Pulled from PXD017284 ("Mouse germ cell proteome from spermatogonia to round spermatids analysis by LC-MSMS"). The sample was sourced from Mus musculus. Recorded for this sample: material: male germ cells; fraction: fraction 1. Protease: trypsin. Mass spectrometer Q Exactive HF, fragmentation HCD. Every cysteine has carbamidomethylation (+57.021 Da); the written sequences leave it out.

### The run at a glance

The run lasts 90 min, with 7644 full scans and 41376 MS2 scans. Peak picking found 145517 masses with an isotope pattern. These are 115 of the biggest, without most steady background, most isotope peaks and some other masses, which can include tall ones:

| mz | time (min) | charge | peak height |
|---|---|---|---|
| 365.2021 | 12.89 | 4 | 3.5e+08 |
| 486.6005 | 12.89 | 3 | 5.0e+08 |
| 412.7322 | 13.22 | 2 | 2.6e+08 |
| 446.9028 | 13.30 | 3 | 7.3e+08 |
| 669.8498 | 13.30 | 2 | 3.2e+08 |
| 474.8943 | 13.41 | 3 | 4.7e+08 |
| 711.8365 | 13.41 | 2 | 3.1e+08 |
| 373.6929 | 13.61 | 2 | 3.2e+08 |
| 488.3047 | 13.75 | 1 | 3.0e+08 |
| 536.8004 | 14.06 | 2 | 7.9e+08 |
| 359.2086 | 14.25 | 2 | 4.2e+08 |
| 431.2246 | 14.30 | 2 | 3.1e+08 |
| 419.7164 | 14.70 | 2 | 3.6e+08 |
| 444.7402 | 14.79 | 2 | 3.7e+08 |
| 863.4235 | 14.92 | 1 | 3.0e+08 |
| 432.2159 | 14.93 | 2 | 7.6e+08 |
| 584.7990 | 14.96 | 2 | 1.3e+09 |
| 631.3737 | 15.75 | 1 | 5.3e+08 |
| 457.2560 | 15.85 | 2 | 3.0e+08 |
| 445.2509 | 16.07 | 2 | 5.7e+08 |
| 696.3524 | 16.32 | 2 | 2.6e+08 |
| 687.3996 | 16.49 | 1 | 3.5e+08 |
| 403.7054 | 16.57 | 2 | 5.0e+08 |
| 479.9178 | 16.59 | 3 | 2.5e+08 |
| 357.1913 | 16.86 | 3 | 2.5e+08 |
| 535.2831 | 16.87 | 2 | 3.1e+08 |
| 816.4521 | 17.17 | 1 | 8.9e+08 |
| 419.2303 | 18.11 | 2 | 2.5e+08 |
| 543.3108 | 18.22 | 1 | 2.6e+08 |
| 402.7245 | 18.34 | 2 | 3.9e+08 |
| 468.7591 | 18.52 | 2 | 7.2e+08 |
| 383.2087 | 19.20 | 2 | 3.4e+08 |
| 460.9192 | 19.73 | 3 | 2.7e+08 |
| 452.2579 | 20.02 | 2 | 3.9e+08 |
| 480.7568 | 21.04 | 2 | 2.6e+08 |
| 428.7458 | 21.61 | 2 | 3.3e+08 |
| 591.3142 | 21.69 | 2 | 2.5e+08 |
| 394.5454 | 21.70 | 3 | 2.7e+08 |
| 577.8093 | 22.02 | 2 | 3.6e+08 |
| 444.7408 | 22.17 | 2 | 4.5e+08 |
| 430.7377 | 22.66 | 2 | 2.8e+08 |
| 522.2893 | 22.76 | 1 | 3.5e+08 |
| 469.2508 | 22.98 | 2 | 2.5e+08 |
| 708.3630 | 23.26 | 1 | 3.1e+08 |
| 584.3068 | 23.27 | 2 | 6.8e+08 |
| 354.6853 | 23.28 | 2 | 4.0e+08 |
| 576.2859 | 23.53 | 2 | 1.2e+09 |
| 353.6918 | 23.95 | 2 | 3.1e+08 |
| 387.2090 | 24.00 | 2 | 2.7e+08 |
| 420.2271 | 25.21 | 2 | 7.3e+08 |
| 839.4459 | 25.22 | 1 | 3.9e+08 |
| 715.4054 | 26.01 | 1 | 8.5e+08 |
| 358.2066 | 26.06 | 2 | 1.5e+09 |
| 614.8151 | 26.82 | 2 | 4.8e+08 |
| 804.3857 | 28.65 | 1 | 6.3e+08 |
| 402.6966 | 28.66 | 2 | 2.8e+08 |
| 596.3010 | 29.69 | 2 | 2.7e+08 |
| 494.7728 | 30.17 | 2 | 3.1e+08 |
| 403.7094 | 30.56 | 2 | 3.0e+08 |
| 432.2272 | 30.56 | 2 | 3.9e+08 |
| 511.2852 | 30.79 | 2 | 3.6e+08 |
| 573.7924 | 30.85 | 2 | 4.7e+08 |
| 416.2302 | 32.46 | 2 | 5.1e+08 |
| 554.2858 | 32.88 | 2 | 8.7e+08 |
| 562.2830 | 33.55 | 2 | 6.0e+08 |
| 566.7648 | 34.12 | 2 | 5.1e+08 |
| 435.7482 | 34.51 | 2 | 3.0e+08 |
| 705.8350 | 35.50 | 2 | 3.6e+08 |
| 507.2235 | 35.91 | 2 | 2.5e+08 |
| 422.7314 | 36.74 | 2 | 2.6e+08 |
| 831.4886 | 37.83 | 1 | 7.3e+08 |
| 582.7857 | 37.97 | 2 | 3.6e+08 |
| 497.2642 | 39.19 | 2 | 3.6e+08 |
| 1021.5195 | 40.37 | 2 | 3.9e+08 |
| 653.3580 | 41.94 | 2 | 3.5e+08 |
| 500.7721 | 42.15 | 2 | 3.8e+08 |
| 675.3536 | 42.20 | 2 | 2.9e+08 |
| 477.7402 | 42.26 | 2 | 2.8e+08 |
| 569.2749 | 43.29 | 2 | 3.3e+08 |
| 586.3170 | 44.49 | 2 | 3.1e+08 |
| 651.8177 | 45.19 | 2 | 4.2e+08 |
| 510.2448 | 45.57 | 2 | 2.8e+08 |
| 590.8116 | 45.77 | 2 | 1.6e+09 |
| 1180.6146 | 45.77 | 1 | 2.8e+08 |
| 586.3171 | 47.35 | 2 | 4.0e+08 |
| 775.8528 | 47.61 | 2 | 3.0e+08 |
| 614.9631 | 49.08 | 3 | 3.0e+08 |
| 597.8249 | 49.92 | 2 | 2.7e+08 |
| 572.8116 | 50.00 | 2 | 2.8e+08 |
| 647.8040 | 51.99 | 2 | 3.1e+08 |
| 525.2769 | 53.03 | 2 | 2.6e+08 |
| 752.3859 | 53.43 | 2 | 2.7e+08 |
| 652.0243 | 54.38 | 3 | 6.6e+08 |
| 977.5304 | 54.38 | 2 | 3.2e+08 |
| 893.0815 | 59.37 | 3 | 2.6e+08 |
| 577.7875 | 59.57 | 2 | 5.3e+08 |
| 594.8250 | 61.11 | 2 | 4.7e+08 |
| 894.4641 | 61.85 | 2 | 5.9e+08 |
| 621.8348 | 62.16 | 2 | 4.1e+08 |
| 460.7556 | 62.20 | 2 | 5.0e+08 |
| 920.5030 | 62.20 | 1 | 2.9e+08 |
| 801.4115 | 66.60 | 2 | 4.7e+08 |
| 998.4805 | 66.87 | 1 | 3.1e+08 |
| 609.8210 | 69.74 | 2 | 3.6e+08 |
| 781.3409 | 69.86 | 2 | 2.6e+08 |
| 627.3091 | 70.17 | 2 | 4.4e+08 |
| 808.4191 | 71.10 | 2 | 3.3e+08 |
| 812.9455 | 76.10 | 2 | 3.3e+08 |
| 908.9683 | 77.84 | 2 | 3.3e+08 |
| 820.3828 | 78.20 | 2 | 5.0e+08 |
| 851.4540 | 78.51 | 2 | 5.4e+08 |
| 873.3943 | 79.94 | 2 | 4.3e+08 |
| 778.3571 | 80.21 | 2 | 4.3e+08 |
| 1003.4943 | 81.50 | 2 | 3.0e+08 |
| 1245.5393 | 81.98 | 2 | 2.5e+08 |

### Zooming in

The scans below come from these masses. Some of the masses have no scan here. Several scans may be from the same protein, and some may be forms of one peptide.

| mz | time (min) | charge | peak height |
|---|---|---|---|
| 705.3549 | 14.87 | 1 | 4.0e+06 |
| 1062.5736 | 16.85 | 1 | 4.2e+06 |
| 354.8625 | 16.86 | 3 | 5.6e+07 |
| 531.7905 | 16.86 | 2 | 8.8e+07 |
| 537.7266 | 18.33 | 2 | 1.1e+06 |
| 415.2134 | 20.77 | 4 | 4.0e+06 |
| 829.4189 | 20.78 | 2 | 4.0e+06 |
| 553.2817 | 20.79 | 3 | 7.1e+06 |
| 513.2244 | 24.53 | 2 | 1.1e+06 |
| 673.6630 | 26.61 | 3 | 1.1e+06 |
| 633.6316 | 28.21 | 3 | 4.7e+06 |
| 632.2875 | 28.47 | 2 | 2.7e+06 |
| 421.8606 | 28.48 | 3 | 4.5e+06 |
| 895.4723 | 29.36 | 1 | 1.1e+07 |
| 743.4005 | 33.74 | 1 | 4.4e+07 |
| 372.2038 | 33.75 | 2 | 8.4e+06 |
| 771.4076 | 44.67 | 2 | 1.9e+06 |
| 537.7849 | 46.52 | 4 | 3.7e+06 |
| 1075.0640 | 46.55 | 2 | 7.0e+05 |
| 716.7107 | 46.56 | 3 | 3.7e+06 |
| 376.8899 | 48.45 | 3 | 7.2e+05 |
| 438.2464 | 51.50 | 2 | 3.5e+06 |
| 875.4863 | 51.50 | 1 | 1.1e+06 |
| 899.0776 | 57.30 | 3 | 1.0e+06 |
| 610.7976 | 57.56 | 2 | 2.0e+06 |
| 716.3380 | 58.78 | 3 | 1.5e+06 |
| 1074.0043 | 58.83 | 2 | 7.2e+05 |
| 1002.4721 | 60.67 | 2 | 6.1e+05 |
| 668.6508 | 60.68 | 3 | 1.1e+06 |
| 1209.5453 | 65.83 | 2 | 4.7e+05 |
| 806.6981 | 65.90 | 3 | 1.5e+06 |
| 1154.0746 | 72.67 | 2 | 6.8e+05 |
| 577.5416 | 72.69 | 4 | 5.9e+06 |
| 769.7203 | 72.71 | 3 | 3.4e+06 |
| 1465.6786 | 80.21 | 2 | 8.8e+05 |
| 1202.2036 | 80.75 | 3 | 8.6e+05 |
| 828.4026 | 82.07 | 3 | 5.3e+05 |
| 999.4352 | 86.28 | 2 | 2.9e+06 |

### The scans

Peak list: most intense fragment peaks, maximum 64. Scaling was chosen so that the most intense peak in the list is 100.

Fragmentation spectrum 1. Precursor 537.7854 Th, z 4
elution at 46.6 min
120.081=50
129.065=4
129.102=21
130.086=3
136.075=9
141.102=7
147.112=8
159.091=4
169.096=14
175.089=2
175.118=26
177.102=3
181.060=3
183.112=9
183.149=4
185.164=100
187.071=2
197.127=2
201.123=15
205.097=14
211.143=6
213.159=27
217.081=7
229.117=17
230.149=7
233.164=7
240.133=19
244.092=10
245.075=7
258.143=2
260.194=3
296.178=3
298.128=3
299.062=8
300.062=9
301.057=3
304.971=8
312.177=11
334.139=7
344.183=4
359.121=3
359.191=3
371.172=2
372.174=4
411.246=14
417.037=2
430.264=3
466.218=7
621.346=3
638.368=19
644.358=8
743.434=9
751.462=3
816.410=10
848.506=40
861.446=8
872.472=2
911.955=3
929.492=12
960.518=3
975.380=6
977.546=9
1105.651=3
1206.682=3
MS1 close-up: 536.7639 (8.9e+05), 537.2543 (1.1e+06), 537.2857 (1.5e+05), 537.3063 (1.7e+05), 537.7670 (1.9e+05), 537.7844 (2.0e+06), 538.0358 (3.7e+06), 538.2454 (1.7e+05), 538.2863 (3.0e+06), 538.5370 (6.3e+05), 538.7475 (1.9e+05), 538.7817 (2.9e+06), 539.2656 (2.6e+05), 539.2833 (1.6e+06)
Peptide: LVLDENEETKEPLVQVHR (prob. 99%)
Labelled peaks: 175.118 is y1; 183.149 is PL-CO internal; 185.164 is a2; 201.123 is LD-CO internal; 211.143 is PL internal; 213.159 is b2; 217.081 is DE-CO internal; 229.117 is LD internal; 230.149 is TK internal; 240.133 is KE-H2O internal; 244.092 is EN internal; 245.075 is DE internal; 258.143 is KE internal; 312.177 is y2; 359.121 is DEN internal; 359.191 is ETK internal; 411.246 is y3; 621.346 is y5-NH3; 638.368 is y5; 751.462 is y6; 848.506 is y7; 911.955 is y15 2+; 960.518 is y8-NH3; 977.546 is y8; 1105.651 is y9; 1206.682 is y10

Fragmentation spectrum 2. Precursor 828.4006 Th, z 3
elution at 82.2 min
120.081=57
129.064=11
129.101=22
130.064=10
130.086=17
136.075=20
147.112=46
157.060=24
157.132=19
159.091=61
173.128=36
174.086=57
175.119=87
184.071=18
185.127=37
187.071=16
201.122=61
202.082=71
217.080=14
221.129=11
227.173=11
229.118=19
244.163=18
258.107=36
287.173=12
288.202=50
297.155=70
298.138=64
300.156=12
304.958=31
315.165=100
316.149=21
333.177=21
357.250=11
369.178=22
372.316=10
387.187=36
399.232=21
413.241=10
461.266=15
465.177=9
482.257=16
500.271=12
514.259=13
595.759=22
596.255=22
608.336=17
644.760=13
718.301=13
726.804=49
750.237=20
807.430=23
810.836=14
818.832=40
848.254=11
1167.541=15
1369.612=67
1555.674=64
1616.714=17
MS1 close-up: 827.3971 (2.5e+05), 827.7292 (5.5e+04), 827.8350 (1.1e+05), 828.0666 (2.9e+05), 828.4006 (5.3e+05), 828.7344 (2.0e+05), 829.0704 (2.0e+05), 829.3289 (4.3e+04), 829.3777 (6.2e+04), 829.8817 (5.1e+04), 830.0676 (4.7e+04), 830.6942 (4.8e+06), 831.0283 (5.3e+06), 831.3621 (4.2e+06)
Peptide: NSILAIDSIWSDTDDDIFKGEK with an M+1 precursor (prob. 90%)
Labelled peaks: 120.081 is immonium F; 129.101 is y1-H2O; 130.086 is y1-NH3; 147.112 is y1; 157.132 is LA-CO internal; 159.091 is immonium W; 173.128 is SI-CO internal; 174.086 is a2; 184.071 is b2-H2O; 185.127 is LA internal; 187.071 is GE internal; 201.122 is SI internal; 202.082 is b2; 217.080 is DT internal; 227.173 is IL internal; 229.118 is ID internal; 287.173 is a3; 297.155 is b3-H2O; 298.138 is b3-NH3; 300.156 is AID internal; 315.165 is b3; 316.149 is y3-NH3; 333.177 is y3; 387.187 is AIDS internal; 461.266 is y4; 482.257 is b5-NH3; 608.336 is y5; 1167.541 is y10; 1369.612 is y12; 1555.674 is y13

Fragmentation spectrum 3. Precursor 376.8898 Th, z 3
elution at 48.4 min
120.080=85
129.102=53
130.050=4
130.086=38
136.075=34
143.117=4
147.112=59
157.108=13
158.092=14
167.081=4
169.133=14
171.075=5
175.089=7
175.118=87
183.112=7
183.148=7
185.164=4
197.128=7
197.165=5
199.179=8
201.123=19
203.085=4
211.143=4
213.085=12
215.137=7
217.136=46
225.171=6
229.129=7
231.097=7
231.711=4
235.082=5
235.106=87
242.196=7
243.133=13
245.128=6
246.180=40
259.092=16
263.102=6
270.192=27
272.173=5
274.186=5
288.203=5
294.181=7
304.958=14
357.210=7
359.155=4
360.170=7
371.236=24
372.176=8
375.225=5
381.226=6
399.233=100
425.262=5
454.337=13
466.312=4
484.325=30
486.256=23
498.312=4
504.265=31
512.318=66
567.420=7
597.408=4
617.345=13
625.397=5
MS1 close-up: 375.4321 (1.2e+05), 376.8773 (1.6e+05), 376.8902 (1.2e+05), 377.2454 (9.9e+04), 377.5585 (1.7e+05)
Peptide: RIELLEEVK (prob. 99%)
Labelled peaks: 129.102 is y1-H2O; 130.086 is y1-NH3; 147.112 is y1; 242.196 is a2; 246.180 is y2; 270.192 is b2; 357.210 is y3-H2O; 371.236 is a3; 372.176 is LEE internal; 375.225 is y3; 381.226 is b3-H2O; 399.233 is b3; 484.325 is a4; 486.256 is y4-H2O; 504.265 is y4; 512.318 is b4; 597.408 is a5; 617.345 is y5; 625.397 is b5

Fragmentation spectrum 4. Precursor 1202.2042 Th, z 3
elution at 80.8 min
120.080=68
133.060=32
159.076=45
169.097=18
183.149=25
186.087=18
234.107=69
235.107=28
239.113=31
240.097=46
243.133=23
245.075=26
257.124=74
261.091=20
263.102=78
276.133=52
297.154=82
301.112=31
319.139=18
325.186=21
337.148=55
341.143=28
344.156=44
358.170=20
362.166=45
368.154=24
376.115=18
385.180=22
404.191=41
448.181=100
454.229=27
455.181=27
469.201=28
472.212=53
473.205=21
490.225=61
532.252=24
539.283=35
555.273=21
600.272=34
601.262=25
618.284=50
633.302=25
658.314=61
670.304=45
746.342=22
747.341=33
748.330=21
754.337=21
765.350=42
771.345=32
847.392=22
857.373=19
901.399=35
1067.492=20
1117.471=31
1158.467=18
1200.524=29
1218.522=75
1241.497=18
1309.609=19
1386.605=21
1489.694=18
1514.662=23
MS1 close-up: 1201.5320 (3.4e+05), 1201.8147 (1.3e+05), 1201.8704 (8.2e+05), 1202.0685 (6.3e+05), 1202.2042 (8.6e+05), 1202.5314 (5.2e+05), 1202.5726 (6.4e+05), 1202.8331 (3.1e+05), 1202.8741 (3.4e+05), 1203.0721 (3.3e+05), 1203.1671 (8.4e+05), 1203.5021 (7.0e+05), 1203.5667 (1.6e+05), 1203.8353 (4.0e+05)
Peptide: unknown

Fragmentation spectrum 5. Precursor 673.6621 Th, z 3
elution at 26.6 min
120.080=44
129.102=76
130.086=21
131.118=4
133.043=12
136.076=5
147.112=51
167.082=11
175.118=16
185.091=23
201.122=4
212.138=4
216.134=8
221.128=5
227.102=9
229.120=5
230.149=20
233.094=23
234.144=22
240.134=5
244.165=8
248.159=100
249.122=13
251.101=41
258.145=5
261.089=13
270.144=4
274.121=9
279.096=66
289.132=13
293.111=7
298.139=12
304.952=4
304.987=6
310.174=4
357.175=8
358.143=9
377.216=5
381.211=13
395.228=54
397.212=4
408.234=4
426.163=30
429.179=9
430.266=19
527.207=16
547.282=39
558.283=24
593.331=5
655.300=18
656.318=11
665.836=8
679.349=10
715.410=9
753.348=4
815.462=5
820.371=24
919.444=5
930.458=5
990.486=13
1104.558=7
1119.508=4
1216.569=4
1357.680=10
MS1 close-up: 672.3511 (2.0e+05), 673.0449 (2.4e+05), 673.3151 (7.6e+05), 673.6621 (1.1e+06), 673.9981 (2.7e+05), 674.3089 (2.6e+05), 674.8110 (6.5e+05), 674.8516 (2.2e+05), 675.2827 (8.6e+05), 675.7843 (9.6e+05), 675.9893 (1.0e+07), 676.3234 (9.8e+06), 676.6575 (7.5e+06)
Peptide: EMLCKPGVSSDGAEKPSVK (prob. 90%)
Labelled peaks: 129.102 is y1-H2O; 130.086 is y1-NH3; 133.043 is immonium C(cam); 147.112 is y1; 233.094 is a2; 261.089 is b2; 408.234 is y8 2+; 430.266 is y4; 679.349 is y14 2+; 815.462 is y8; 1104.558 is y11; 1357.680 is y14
Likely interfering peptide: MPEAVGTDPSTSR/2 at m/z 674.31, with 175.118 is y1; 358.143 is b3; 429.179 is b4; 547.282 is y5; 919.444 is y9; 990.486 is y10; 1216.569 is y12

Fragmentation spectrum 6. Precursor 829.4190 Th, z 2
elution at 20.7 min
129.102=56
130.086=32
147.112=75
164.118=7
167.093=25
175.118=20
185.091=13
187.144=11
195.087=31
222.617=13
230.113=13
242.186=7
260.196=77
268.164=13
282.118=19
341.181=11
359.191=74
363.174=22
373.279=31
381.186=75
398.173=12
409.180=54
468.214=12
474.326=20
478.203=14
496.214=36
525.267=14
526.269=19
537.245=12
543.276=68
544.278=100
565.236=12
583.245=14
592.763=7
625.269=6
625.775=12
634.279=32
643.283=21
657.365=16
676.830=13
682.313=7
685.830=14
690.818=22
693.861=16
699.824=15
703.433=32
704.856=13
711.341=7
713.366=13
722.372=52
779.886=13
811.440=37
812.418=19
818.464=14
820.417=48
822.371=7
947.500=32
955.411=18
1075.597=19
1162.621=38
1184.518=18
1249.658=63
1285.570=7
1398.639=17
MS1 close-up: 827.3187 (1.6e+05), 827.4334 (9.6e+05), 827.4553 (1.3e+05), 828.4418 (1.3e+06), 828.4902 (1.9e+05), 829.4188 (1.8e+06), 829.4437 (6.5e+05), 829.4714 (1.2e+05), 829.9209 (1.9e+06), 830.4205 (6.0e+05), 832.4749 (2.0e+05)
Peptide: VDGHSSKEDTQTLLK (prob. 99%)
Labelled peaks: 129.102 is y1-H2O; 130.086 is y1-NH3; 147.112 is y1; 167.093 is GH-CO internal; 195.087 is GH internal; 230.113 is TQ internal; 242.186 is y2-H2O; 260.196 is y2; 282.118 is GHS internal; 373.279 is y3; 381.186 is a4; 409.180 is b4; 474.326 is y4; 478.203 is b9 2+; 496.214 is b5; 565.236 is b6-H2O; 583.245 is b6; 592.763 is b11 2+; 634.279 is b12-H2O 2+; 643.283 is b12 2+; 690.818 is b13-H2O 2+; 693.861 is y12 2+; 699.824 is b13 2+; 703.433 is y6; 711.341 is b7; 713.366 is y13-H2O 2+; 722.372 is y13 2+; 779.886 is y14 2+; 818.464 is y7; 820.417 is precursor-H2O 2+; 822.371 is b8-H2O; 947.500 is y8; 955.411 is b9; 1075.597 is y9; 1162.621 is y10; 1184.518 is b11; 1249.658 is y11; 1285.570 is b12; 1398.639 is b13

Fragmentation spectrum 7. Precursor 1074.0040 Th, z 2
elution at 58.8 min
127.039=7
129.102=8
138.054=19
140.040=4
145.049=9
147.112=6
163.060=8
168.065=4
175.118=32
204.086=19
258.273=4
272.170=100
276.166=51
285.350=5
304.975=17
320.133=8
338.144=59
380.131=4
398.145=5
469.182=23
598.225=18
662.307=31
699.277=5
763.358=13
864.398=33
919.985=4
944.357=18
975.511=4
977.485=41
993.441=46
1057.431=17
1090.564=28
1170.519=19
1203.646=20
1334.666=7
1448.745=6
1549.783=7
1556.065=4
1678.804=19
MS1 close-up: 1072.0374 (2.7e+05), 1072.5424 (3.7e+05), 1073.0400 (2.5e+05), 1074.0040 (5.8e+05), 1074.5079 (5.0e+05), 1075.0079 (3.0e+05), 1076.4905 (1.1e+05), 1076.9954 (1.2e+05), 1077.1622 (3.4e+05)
Peptide: AEHMETNMLILTTPSSDTR (prob. 99%)
Labelled peaks: 175.118 is y1; 276.166 is y2; 320.133 is b3-H2O; 338.144 is b3; 398.145 is EHM internal; 469.182 is b4; 598.225 is b5; 662.307 is y6; 699.277 is b6; 763.358 is y7; 864.398 is y8; 944.357 is b8; 977.485 is y9; 1057.431 is b9; 1090.564 is y10; 1170.519 is b10; 1203.646 is y11; 1448.745 is y13; 1549.783 is y14; 1678.804 is y15

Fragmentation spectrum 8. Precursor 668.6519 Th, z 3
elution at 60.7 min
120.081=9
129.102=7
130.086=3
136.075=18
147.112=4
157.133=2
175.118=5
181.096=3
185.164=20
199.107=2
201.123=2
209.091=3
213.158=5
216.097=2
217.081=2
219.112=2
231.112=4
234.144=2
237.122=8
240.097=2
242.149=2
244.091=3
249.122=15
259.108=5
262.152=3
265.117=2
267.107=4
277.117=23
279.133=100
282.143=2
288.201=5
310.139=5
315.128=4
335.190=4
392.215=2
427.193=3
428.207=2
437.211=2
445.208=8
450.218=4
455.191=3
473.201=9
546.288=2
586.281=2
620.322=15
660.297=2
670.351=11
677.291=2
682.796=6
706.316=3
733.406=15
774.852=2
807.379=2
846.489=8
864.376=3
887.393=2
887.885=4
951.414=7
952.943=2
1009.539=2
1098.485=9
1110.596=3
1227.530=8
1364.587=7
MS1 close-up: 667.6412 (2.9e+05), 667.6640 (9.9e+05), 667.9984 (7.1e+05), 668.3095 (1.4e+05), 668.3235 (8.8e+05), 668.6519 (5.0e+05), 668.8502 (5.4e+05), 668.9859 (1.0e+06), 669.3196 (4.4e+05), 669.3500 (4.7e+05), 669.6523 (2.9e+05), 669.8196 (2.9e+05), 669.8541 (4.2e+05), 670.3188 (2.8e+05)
Peptide: VLQDAIHEFSGTCEELR (prob. 99%)
Labelled peaks: 120.081 is immonium F; 175.118 is y1; 185.164 is a2; 213.158 is b2; 288.201 is y2; 315.128 is QDA internal; 437.211 is DAIH internal; 546.288 is y4; 682.796 is y11 2+; 706.316 is y5; 774.852 is y13 2+; 864.376 is y7; 887.393 is y15-H2O 2+; 887.885 is y15-NH3 2+; 951.414 is y8; 952.943 is y16 2+; 1098.485 is y9; 1227.530 is y10; 1364.587 is y11
Likely interfering peptide: EPTYLLGIDTSK/2 at m/z 668.85, with 147.112 is y1; 234.144 is y2; 335.190 is y3; 450.218 is y4; 620.322 is y6; 733.406 is y7; 846.489 is y8; 1110.596 is y10

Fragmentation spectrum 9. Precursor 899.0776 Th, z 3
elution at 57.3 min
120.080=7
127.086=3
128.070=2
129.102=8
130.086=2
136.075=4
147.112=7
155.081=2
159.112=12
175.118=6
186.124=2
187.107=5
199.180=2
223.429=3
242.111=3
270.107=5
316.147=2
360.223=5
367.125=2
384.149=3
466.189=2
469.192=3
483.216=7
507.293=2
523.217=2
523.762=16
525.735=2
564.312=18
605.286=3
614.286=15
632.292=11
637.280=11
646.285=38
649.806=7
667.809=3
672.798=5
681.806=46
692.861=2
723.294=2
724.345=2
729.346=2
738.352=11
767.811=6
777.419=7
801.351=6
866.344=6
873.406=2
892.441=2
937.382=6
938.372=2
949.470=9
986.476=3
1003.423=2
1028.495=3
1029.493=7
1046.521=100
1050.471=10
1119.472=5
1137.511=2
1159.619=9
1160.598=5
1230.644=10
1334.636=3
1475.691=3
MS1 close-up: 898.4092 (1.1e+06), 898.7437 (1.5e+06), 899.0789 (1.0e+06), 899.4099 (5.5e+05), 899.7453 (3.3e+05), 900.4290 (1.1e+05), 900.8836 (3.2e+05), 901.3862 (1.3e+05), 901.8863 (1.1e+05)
Peptide: unassigned

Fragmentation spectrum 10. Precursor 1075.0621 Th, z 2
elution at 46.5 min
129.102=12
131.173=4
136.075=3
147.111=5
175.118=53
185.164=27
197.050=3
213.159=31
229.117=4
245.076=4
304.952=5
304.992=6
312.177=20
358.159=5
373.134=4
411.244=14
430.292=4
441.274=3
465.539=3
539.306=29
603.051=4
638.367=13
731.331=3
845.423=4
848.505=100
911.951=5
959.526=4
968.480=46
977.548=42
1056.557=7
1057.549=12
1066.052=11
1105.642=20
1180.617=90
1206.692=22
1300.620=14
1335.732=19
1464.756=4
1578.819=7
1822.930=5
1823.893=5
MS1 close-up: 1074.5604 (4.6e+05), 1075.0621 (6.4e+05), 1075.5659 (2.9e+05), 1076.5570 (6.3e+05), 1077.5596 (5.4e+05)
Peptide: LVLDENEETKEPLVQVHR with an M+1 precursor (prob. 99%)
Labelled peaks: 175.118 is y1; 185.164 is a2; 213.159 is b2; 229.117 is LD internal; 245.076 is DE internal; 312.177 is y2; 358.159 is LDE internal; 373.134 is ENE internal; 411.244 is y3; 441.274 is b4; 539.306 is y4; 638.367 is y5; 845.423 is y14-H2O 2+; 848.505 is y7; 911.951 is y15 2+; 968.480 is y16 2+; 977.548 is y8; 1066.052 is precursor-NH3 2+; 1105.642 is y9; 1206.692 is y10; 1300.620 is b11; 1335.732 is y11; 1578.819 is y13

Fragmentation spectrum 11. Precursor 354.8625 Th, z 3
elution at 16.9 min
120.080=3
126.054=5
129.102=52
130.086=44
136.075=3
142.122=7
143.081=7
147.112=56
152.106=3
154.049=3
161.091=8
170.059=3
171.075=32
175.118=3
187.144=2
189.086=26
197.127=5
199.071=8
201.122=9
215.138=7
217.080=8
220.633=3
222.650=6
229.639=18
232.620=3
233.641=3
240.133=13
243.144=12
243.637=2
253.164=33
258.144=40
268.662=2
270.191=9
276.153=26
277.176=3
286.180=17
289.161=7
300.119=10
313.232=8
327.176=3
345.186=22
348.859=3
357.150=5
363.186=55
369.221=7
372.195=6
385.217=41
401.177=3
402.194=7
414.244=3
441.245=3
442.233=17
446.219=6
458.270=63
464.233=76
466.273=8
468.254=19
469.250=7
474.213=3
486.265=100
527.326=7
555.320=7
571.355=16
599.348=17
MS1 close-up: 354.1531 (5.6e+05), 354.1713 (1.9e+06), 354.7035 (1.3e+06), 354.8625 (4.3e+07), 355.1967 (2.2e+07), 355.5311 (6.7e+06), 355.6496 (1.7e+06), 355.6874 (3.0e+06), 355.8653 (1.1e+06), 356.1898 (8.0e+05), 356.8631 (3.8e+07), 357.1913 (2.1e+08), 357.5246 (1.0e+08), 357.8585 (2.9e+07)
Peptide: LRDTLTSEK (prob. 99%)
Labelled peaks: 129.102 is y1-H2O; 130.086 is y1-NH3; 147.112 is y1; 161.091 is TS-CO internal; 171.075 is TS-H2O internal; 187.144 is TL-CO internal; 189.086 is TS internal; 197.127 is TL-H2O internal; 199.071 is DT-H2O internal; 215.138 is TL internal; 217.080 is DT internal; 232.620 is y4 2+; 243.637 is b4 2+; 253.164 is b2-NH3; 258.144 is y2-H2O; 270.191 is b2; 276.153 is y2; 289.161 is y5 2+; 348.859 is precursor-H2O 3+; 363.186 is y3; 385.217 is b3; 446.219 is y4-H2O; 458.270 is a4; 464.233 is y4; 468.254 is b4-H2O; 486.265 is b4; 571.355 is a5; 599.348 is b5

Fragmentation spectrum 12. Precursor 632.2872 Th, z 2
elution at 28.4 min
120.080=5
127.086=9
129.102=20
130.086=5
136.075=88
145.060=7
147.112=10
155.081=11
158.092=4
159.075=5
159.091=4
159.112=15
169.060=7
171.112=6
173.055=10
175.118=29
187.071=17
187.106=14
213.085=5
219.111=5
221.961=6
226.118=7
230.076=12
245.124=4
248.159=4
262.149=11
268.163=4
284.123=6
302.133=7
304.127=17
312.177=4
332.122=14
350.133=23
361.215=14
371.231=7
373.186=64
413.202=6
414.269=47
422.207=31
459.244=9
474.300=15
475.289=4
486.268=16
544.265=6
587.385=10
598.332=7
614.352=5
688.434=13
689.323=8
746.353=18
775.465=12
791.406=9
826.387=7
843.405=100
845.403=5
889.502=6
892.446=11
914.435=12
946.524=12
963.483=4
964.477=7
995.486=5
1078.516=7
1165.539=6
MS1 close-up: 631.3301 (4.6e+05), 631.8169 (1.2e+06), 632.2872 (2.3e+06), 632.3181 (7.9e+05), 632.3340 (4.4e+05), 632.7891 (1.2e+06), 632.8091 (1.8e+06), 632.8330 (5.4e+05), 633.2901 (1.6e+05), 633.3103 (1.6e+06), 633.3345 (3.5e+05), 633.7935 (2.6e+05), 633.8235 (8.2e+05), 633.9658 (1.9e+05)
Peptide: EGYAPGTEFHR (prob. 99%)
Labelled peaks: 120.080 is immonium F; 127.086 is PG-CO internal; 136.075 is immonium Y; 155.081 is PG internal; 158.092 is y1-NH3; 159.075 is a2; 169.060 is b2-H2O; 175.118 is y1; 187.071 is b2; 226.118 is APG internal; 312.177 is y2; 332.122 is b3-H2O; 350.133 is b3; 413.202 is y7-H2O 2+; 422.207 is y7 2+; 459.244 is y3; 746.353 is y6; 826.387 is y7-NH3; 843.405 is y7; 914.435 is y8

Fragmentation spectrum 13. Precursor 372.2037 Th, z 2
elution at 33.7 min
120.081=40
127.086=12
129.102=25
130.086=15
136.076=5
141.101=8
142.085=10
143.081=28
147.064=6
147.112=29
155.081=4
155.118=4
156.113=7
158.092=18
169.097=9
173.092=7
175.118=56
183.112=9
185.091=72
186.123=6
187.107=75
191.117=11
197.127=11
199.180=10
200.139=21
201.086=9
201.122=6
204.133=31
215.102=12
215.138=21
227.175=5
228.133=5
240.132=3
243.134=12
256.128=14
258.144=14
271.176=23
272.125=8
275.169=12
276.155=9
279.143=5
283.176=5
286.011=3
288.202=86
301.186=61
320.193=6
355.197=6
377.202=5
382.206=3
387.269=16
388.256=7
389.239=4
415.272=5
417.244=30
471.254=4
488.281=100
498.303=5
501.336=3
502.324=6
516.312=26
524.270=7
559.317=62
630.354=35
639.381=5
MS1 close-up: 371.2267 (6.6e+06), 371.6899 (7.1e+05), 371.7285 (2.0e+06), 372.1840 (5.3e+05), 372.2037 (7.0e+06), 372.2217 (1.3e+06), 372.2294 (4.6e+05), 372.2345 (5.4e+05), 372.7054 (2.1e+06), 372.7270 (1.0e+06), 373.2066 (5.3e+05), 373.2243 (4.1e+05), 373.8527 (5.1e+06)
Peptide: [+42.0106]-AAAAELR (prob. 99%)
Labelled peaks: 143.081 is AA internal; 158.092 is y1-NH3; 173.092 is AE-CO internal; 175.118 is y1; 185.091 is b2; 201.086 is AE internal; 215.138 is EL-CO internal; 228.133 is a3; 243.134 is EL internal; 256.128 is b3; 271.176 is y2-NH3; 272.125 is AAE internal; 288.202 is y2; 417.244 is y3; 471.254 is y4-NH3; 488.281 is y4; 559.317 is y5; 630.354 is y6

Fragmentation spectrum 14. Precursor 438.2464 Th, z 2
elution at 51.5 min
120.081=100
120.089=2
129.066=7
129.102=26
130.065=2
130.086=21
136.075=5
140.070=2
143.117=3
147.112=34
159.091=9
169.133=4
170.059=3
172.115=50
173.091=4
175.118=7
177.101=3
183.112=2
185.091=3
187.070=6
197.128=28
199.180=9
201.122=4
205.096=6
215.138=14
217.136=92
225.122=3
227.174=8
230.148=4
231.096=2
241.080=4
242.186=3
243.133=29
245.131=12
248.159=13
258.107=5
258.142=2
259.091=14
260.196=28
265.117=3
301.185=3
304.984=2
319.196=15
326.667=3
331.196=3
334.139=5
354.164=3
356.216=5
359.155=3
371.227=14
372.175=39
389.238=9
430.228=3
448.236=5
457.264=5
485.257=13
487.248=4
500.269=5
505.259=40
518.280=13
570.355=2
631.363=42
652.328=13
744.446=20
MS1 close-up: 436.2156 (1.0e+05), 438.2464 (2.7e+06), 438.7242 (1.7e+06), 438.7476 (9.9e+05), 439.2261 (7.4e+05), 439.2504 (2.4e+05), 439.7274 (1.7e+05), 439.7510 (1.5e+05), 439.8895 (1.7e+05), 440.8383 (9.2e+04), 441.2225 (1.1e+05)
Peptide: MLLEEIK (prob. 99%)
Labelled peaks: 129.102 is y1-H2O; 130.086 is y1-NH3; 147.112 is y1; 217.136 is a2; 242.186 is y2-H2O; 245.131 is b2; 260.196 is y2; 354.164 is LEE-H2O internal; 356.216 is LLE internal; 371.227 is y3-H2O; 372.175 is LEE internal; 389.238 is y3; 485.257 is LLEE internal; 500.269 is y4-H2O; 518.280 is y4; 631.363 is y5; 744.446 is y6

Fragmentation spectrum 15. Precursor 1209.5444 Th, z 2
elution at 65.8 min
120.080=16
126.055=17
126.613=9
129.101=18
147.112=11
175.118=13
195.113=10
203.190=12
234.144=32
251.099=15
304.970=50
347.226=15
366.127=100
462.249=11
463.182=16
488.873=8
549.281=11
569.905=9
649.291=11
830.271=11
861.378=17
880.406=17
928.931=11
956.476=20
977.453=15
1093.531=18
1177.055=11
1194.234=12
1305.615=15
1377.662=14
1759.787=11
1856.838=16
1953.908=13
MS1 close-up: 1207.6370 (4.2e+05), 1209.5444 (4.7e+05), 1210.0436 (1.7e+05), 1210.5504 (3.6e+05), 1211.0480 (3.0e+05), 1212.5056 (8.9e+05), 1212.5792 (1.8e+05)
Peptide: SYDVPPPPMEPDHPFYSN[+0.9840]ISK (prob. 99%)
Labelled peaks: 120.080 is immonium F; 129.101 is y1-H2O; 147.112 is y1; 195.113 is PP internal; 234.144 is y2; 251.099 is b2; 347.226 is y3; 366.127 is b3; 462.249 is y4; 549.281 is y5; 880.406 is y15 2+; 928.931 is y16 2+; 956.476 is y8; 977.453 is y17 2+; 1093.531 is y9; 1305.615 is y11; 1759.787 is y15; 1856.838 is y16; 1953.908 is y17

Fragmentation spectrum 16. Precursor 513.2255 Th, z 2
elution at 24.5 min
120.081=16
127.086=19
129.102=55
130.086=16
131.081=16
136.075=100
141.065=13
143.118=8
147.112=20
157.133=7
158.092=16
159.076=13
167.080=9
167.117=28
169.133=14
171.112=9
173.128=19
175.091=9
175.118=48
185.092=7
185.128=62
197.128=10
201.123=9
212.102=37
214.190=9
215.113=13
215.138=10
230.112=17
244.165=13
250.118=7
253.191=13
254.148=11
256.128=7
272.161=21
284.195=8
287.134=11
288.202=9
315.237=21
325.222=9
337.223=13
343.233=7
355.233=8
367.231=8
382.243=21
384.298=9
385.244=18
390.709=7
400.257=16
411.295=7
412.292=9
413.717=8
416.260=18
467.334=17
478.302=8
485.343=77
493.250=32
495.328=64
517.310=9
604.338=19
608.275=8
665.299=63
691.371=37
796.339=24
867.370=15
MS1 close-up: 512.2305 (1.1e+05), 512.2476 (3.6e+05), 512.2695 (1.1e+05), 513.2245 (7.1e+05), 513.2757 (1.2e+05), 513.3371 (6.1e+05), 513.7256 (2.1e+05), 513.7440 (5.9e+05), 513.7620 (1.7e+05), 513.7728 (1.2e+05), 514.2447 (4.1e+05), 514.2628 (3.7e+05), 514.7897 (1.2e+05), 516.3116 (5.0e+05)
Peptide: ASAMGDGNFR (prob. 99%)
Labelled peaks: 120.081 is immonium F; 131.081 is a2; 141.065 is b2-H2O; 158.092 is y1-NH3; 159.076 is b2; 175.118 is y1; 212.102 is b3-H2O; 230.112 is b3; 493.250 is y4; 608.275 is y5; 665.299 is y6; 796.339 is y7; 867.370 is y8

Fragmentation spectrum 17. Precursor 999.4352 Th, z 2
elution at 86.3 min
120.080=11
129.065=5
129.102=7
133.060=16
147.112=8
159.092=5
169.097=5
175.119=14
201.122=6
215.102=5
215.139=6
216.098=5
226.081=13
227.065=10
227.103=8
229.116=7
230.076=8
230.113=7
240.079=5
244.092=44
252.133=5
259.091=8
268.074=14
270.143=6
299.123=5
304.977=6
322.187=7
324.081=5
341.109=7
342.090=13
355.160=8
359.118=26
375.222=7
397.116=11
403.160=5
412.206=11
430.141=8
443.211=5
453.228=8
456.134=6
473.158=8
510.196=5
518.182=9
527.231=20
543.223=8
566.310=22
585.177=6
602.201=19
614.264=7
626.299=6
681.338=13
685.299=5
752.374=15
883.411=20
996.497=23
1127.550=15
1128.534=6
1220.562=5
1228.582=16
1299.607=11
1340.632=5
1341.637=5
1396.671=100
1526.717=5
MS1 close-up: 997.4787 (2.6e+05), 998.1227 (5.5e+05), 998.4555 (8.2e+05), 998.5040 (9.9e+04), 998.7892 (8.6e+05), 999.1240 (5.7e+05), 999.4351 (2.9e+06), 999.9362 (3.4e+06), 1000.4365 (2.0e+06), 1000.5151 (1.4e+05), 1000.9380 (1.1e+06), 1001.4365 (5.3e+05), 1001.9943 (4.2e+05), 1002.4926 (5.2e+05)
Peptide: DQDNEPATMLMADLMFR (prob. 99%)
Labelled peaks: 120.080 is immonium F; 169.097 is PA internal; 175.119 is y1; 201.122 is DL-CO internal; 216.098 is a2; 226.081 is b2-H2O; 227.065 is b2-NH3; 227.103 is EP internal; 229.116 is DL internal; 230.076 is DN internal; 244.092 is b2; 252.133 is PAT-H2O internal; 270.143 is PAT internal; 322.187 is y2; 341.109 is b3-H2O; 342.090 is b3-NH3; 359.118 is b3; 453.228 is y3; 456.134 is b4-NH3; 473.158 is b4; 566.310 is y4; 585.177 is b5-NH3; 602.201 is b5; 681.338 is y5; 752.374 is y6; 883.411 is y7; 996.497 is y8; 1127.550 is y9; 1228.582 is y10; 1299.607 is y11; 1396.671 is y12

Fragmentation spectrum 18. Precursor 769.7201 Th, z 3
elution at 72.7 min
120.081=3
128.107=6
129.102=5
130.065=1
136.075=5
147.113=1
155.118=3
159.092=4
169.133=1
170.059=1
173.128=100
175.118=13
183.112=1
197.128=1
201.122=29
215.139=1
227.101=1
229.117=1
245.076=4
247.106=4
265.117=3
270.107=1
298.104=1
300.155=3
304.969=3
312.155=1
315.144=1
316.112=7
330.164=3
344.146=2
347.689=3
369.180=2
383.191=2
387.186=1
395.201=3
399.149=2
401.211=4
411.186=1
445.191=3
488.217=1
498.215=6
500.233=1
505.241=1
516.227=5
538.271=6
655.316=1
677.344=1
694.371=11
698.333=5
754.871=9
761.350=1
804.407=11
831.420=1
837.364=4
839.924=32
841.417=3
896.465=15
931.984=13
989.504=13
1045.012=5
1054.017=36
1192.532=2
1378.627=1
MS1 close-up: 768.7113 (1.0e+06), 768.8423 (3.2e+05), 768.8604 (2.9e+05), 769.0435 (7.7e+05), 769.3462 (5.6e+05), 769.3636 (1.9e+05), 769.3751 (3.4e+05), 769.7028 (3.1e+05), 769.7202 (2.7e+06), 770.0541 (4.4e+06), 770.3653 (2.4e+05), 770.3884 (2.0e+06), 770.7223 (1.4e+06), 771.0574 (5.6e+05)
Peptide: TVEDAIAVLSVAEEADRHPER (prob. 99%)
Labelled peaks: 173.128 is a2; 175.118 is y1; 183.112 is b2-H2O; 201.122 is b2; 227.101 is PE internal; 229.117 is VE internal; 245.076 is ED internal; 298.104 is EDA-H2O internal; 300.155 is DAI internal; 312.155 is b3-H2O; 316.112 is EDA internal; 330.164 is b3; 344.146 is VED internal; 347.689 is y5 2+; 387.186 is SVAE internal; 401.211 is y3; 445.191 is b4; 498.215 is b5-H2O; 505.241 is y8 2+; 516.227 is b5; 538.271 is y4; 677.344 is y5-NH3; 694.371 is y5; 698.333 is y12 2+; 754.871 is y13 2+; 804.407 is y14 2+; 839.924 is y15 2+; 896.465 is y16 2+; 931.984 is y17 2+; 989.504 is y18 2+; 1045.012 is y19-H2O 2+; 1054.017 is y19 2+; 1192.532 is y10-NH3; 1378.627 is y12-NH3

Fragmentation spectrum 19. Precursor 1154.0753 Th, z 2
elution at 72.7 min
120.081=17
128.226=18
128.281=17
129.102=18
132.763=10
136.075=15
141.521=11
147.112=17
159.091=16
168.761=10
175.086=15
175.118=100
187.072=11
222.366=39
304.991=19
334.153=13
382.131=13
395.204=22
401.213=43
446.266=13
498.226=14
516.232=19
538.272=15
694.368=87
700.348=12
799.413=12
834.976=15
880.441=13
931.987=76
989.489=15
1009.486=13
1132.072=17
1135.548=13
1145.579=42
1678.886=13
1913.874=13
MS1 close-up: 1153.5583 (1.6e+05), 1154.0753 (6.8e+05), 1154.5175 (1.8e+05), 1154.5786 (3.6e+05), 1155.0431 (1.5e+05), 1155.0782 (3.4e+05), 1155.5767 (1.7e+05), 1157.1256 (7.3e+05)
The same neutral mass as scan 18, at another charge and at about the same time. Shared peaks include that scan's b5, y1, y3, y4, y5, y17 2+ and y18 2+.
Peptide: TVEDAIAVLSVAEEADRHPER (prob. 99%)
Labelled peaks: 175.118 is y1; 187.072 is DA internal; 401.213 is y3; 498.226 is b5-H2O; 516.232 is b5; 538.272 is y4; 694.368 is y5; 700.348 is b7; 799.413 is b8; 880.441 is y7; 931.987 is y17 2+; 989.489 is y18 2+; 1009.486 is y8; 1145.579 is precursor-NH3 2+

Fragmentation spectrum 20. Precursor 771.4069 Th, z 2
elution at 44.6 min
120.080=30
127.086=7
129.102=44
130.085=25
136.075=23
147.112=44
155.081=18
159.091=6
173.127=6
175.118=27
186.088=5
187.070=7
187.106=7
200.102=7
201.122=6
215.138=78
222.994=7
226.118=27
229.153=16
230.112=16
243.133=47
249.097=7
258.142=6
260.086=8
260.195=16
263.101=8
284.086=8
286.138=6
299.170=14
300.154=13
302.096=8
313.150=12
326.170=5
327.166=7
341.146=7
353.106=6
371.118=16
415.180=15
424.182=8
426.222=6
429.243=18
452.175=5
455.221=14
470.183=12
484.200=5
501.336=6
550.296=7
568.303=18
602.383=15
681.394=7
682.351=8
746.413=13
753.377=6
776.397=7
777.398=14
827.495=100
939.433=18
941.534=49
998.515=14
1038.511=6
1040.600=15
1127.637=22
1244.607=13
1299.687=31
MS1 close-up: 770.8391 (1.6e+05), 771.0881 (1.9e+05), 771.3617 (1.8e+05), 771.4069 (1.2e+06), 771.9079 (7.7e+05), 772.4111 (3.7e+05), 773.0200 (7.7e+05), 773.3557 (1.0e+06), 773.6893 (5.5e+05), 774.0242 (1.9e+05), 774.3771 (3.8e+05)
Peptide: LEGDSVNPQTQLIK (prob. 99%)
Labelled peaks: 129.102 is y1-H2O; 130.085 is y1-NH3; 147.112 is y1; 187.070 is EG internal; 187.106 is SV internal; 215.138 is a2; 226.118 is PQ internal; 230.112 is QT internal; 243.133 is b2; 260.086 is GDS internal; 260.195 is y2; 284.086 is EGD-H2O internal; 300.154 is b3; 302.096 is EGD internal; 327.166 is PQT internal; 415.180 is b4; 455.221 is PQTQ internal; 484.200 is b5-H2O; 501.336 is y4; 568.303 is PQTQL internal; 602.383 is y5; 681.394 is PQTQLI internal; 827.495 is y7; 941.534 is y8; 1040.600 is y9; 1127.637 is y10; 1299.687 is y12

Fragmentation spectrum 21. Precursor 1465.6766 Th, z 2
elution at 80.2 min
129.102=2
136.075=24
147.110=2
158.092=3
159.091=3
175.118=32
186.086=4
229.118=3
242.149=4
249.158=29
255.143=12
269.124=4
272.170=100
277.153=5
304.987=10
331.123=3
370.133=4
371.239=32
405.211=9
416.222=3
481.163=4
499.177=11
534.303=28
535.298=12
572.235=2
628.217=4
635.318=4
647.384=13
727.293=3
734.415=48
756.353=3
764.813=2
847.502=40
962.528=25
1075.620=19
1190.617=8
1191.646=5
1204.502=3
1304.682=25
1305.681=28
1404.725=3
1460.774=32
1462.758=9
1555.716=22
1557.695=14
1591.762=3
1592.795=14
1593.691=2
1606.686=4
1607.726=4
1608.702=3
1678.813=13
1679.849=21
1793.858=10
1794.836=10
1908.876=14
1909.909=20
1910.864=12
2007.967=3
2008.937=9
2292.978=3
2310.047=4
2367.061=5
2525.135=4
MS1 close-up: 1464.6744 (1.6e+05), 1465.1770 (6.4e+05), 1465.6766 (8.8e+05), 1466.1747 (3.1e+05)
Peptide: unassigned

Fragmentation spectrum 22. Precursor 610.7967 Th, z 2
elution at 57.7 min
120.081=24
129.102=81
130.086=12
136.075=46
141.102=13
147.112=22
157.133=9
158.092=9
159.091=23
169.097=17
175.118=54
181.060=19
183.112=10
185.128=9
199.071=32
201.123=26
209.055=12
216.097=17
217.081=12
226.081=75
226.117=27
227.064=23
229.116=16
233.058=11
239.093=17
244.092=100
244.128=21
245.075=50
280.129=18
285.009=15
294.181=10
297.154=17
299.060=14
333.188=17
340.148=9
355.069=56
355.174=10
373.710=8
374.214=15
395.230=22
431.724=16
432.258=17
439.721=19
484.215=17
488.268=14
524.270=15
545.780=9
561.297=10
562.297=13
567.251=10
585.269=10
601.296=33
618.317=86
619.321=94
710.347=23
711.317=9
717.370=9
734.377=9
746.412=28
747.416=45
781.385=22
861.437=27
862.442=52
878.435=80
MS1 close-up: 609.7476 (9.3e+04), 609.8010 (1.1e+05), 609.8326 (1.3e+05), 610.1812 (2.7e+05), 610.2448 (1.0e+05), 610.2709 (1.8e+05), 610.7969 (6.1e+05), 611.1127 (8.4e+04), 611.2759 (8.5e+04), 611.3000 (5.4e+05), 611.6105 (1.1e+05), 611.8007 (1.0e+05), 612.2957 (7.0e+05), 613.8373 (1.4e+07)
Peptide: ENVPAWETFK (prob. 99%)
Labelled peaks: 120.081 is immonium F; 129.102 is y1-H2O; 130.086 is y1-NH3; 147.112 is y1; 159.091 is immonium W; 216.097 is a2; 226.081 is b2-H2O; 227.064 is b2-NH3; 244.092 is b2; 294.181 is y2; 355.174 is PAW internal; 395.230 is y3; 439.721 is y7 2+; 484.215 is PAWE internal; 524.270 is y4; 585.269 is PAWET internal; 710.347 is y5; 781.385 is y6; 878.435 is y7

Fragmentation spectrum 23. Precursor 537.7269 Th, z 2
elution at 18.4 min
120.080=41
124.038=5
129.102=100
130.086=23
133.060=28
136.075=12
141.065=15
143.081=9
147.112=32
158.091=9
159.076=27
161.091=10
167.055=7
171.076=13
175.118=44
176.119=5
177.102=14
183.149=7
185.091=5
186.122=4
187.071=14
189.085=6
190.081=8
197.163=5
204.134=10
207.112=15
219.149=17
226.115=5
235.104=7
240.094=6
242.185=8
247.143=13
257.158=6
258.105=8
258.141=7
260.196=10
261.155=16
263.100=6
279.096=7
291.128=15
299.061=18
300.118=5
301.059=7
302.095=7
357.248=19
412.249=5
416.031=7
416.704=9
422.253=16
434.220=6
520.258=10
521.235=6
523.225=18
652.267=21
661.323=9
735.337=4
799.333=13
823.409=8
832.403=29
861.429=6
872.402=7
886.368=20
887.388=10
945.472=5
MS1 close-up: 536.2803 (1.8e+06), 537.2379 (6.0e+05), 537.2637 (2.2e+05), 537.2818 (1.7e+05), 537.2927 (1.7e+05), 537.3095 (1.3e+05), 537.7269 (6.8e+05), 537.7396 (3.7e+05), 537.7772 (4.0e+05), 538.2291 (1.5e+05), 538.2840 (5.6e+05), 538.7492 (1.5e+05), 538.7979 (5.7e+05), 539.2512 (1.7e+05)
Peptide: STSFETCSR (prob. 99%)
Labelled peaks: 120.080 is immonium F; 158.091 is y1-NH3; 161.091 is a2; 171.076 is b2-H2O; 175.118 is y1; 176.119 is y1 M+1; 189.085 is b2; 258.105 is b3-H2O; 523.225 is y4; 652.267 is y5; 799.333 is y6; 886.368 is y7

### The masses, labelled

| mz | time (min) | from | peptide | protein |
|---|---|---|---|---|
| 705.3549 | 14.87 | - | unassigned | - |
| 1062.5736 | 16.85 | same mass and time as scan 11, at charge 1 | LRDTLTSEK | Cacybp |
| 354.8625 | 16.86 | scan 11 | LRDTLTSEK | Cacybp |
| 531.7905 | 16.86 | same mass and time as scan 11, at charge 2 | LRDTLTSEK | Cacybp |
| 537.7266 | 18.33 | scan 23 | STSFETCSR | Mprip |
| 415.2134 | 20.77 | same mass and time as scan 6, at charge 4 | VDGHSSKEDTQTLLK | Eef1e1 |
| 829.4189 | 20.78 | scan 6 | VDGHSSKEDTQTLLK | Eef1e1 |
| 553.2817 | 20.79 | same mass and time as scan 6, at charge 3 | VDGHSSKEDTQTLLK | Eef1e1 |
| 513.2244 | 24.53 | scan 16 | ASAMGDGNFR | C2cd5 |
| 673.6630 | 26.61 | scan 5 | EMLCKPGVSSDGAEKPSVK | Atrx |
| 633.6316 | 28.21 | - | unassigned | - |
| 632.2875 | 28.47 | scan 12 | EGYAPGTEFHR | Casp2 |
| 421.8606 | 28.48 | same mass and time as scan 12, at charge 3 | EGYAPGTEFHR | Casp2 |
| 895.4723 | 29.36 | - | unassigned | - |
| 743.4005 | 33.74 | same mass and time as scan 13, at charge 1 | [+42.0106]-AAAAELR | Eef1e1 |
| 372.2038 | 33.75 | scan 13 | [+42.0106]-AAAAELR | Eef1e1 |
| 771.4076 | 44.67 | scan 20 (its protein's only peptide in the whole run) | LEGDSVNPQTQLIK | Usp9y (rests on one peptide) |
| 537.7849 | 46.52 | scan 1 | LVLDENEETKEPLVQVHR | Atrx |
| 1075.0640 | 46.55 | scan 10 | LVLDENEETKEPLVQVHR with an M+1 precursor | Atrx |
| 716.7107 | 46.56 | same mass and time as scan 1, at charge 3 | LVLDENEETKEPLVQVHR | Atrx |
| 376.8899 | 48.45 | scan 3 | RIELLEEVK | Aqr |
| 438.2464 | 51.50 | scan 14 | MLLEEIK | Atrx |
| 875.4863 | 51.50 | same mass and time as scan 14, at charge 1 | MLLEEIK | Atrx |
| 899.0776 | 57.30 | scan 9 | unassigned | - |
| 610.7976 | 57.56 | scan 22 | ENVPAWETFK | Aqr |
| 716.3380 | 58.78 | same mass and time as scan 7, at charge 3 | AEHMETNMLILTTPSSDTR | Mprip |
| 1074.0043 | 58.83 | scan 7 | AEHMETNMLILTTPSSDTR | Mprip |
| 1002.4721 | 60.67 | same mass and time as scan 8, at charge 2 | VLQDAIHEFSGTCEELR | Ttc21b |
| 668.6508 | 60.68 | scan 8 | VLQDAIHEFSGTCEELR | Ttc21b |
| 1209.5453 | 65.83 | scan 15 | SYDVPPPPMEPDHPFYSN[+0.9840]ISK | Pgam1 |
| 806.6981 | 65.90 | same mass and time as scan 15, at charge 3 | SYDVPPPPMEPDHPFYSN[+0.9840]ISK | Pgam1 |
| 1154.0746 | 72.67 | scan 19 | TVEDAIAVLSVAEEADRHPER | Ccdc124 |
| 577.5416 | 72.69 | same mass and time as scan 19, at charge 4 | TVEDAIAVLSVAEEADRHPER | Ccdc124 |
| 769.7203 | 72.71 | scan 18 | TVEDAIAVLSVAEEADRHPER | Ccdc124 |
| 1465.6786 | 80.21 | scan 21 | unassigned | - |
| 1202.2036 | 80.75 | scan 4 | unassigned | - |
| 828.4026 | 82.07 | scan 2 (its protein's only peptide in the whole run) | NSILAIDSIWSDTDDDIFKGEK with an M+1 precursor | Usp9y (rests on one peptide) |
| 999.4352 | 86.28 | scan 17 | DQDNEPATMLMADLMFR | Ttc21b |

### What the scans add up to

- Scans 1, 5, 10 and 14: 3 peptides of Transcriptional regulator ATRX (Atrx, Q61687). These scans cover residues 888-906, 1254-1260 and 1522-1539 of its 2476 residues.
- Scans 2 and 20: 2 peptides of Ubiquitin carboxyl-terminal hydrolase 9Y (Usp9y, F8VPU6). These scans cover residues 1585-1606 and 1837-1850 of its 2556 residues.
- Scans 3 and 22: 2 peptides of RNA helicase aquarius (Aqr, Q8CFQ3). These scans cover residues 104-113 and 905-913 of its 1481 residues.
- Scans 6 and 13: 2 peptides of Eukaryotic translation elongation factor 1 epsilon-1 (Eef1e1, Q9D1M4). These scans cover residues 2-8 and 82-96 of its 174 residues.
- Scans 7 and 23: 2 peptides of Myosin phosphatase Rho-interacting protein (Mprip, P97434). These scans cover residues 315-333 and 500-508 of its 1024 residues.
- Scans 8 and 17: 2 peptides of Tetratricopeptide repeat protein 21B (Ttc21b, Q0HA38). These scans cover residues 638-654 and 947-963 of its 1315 residues.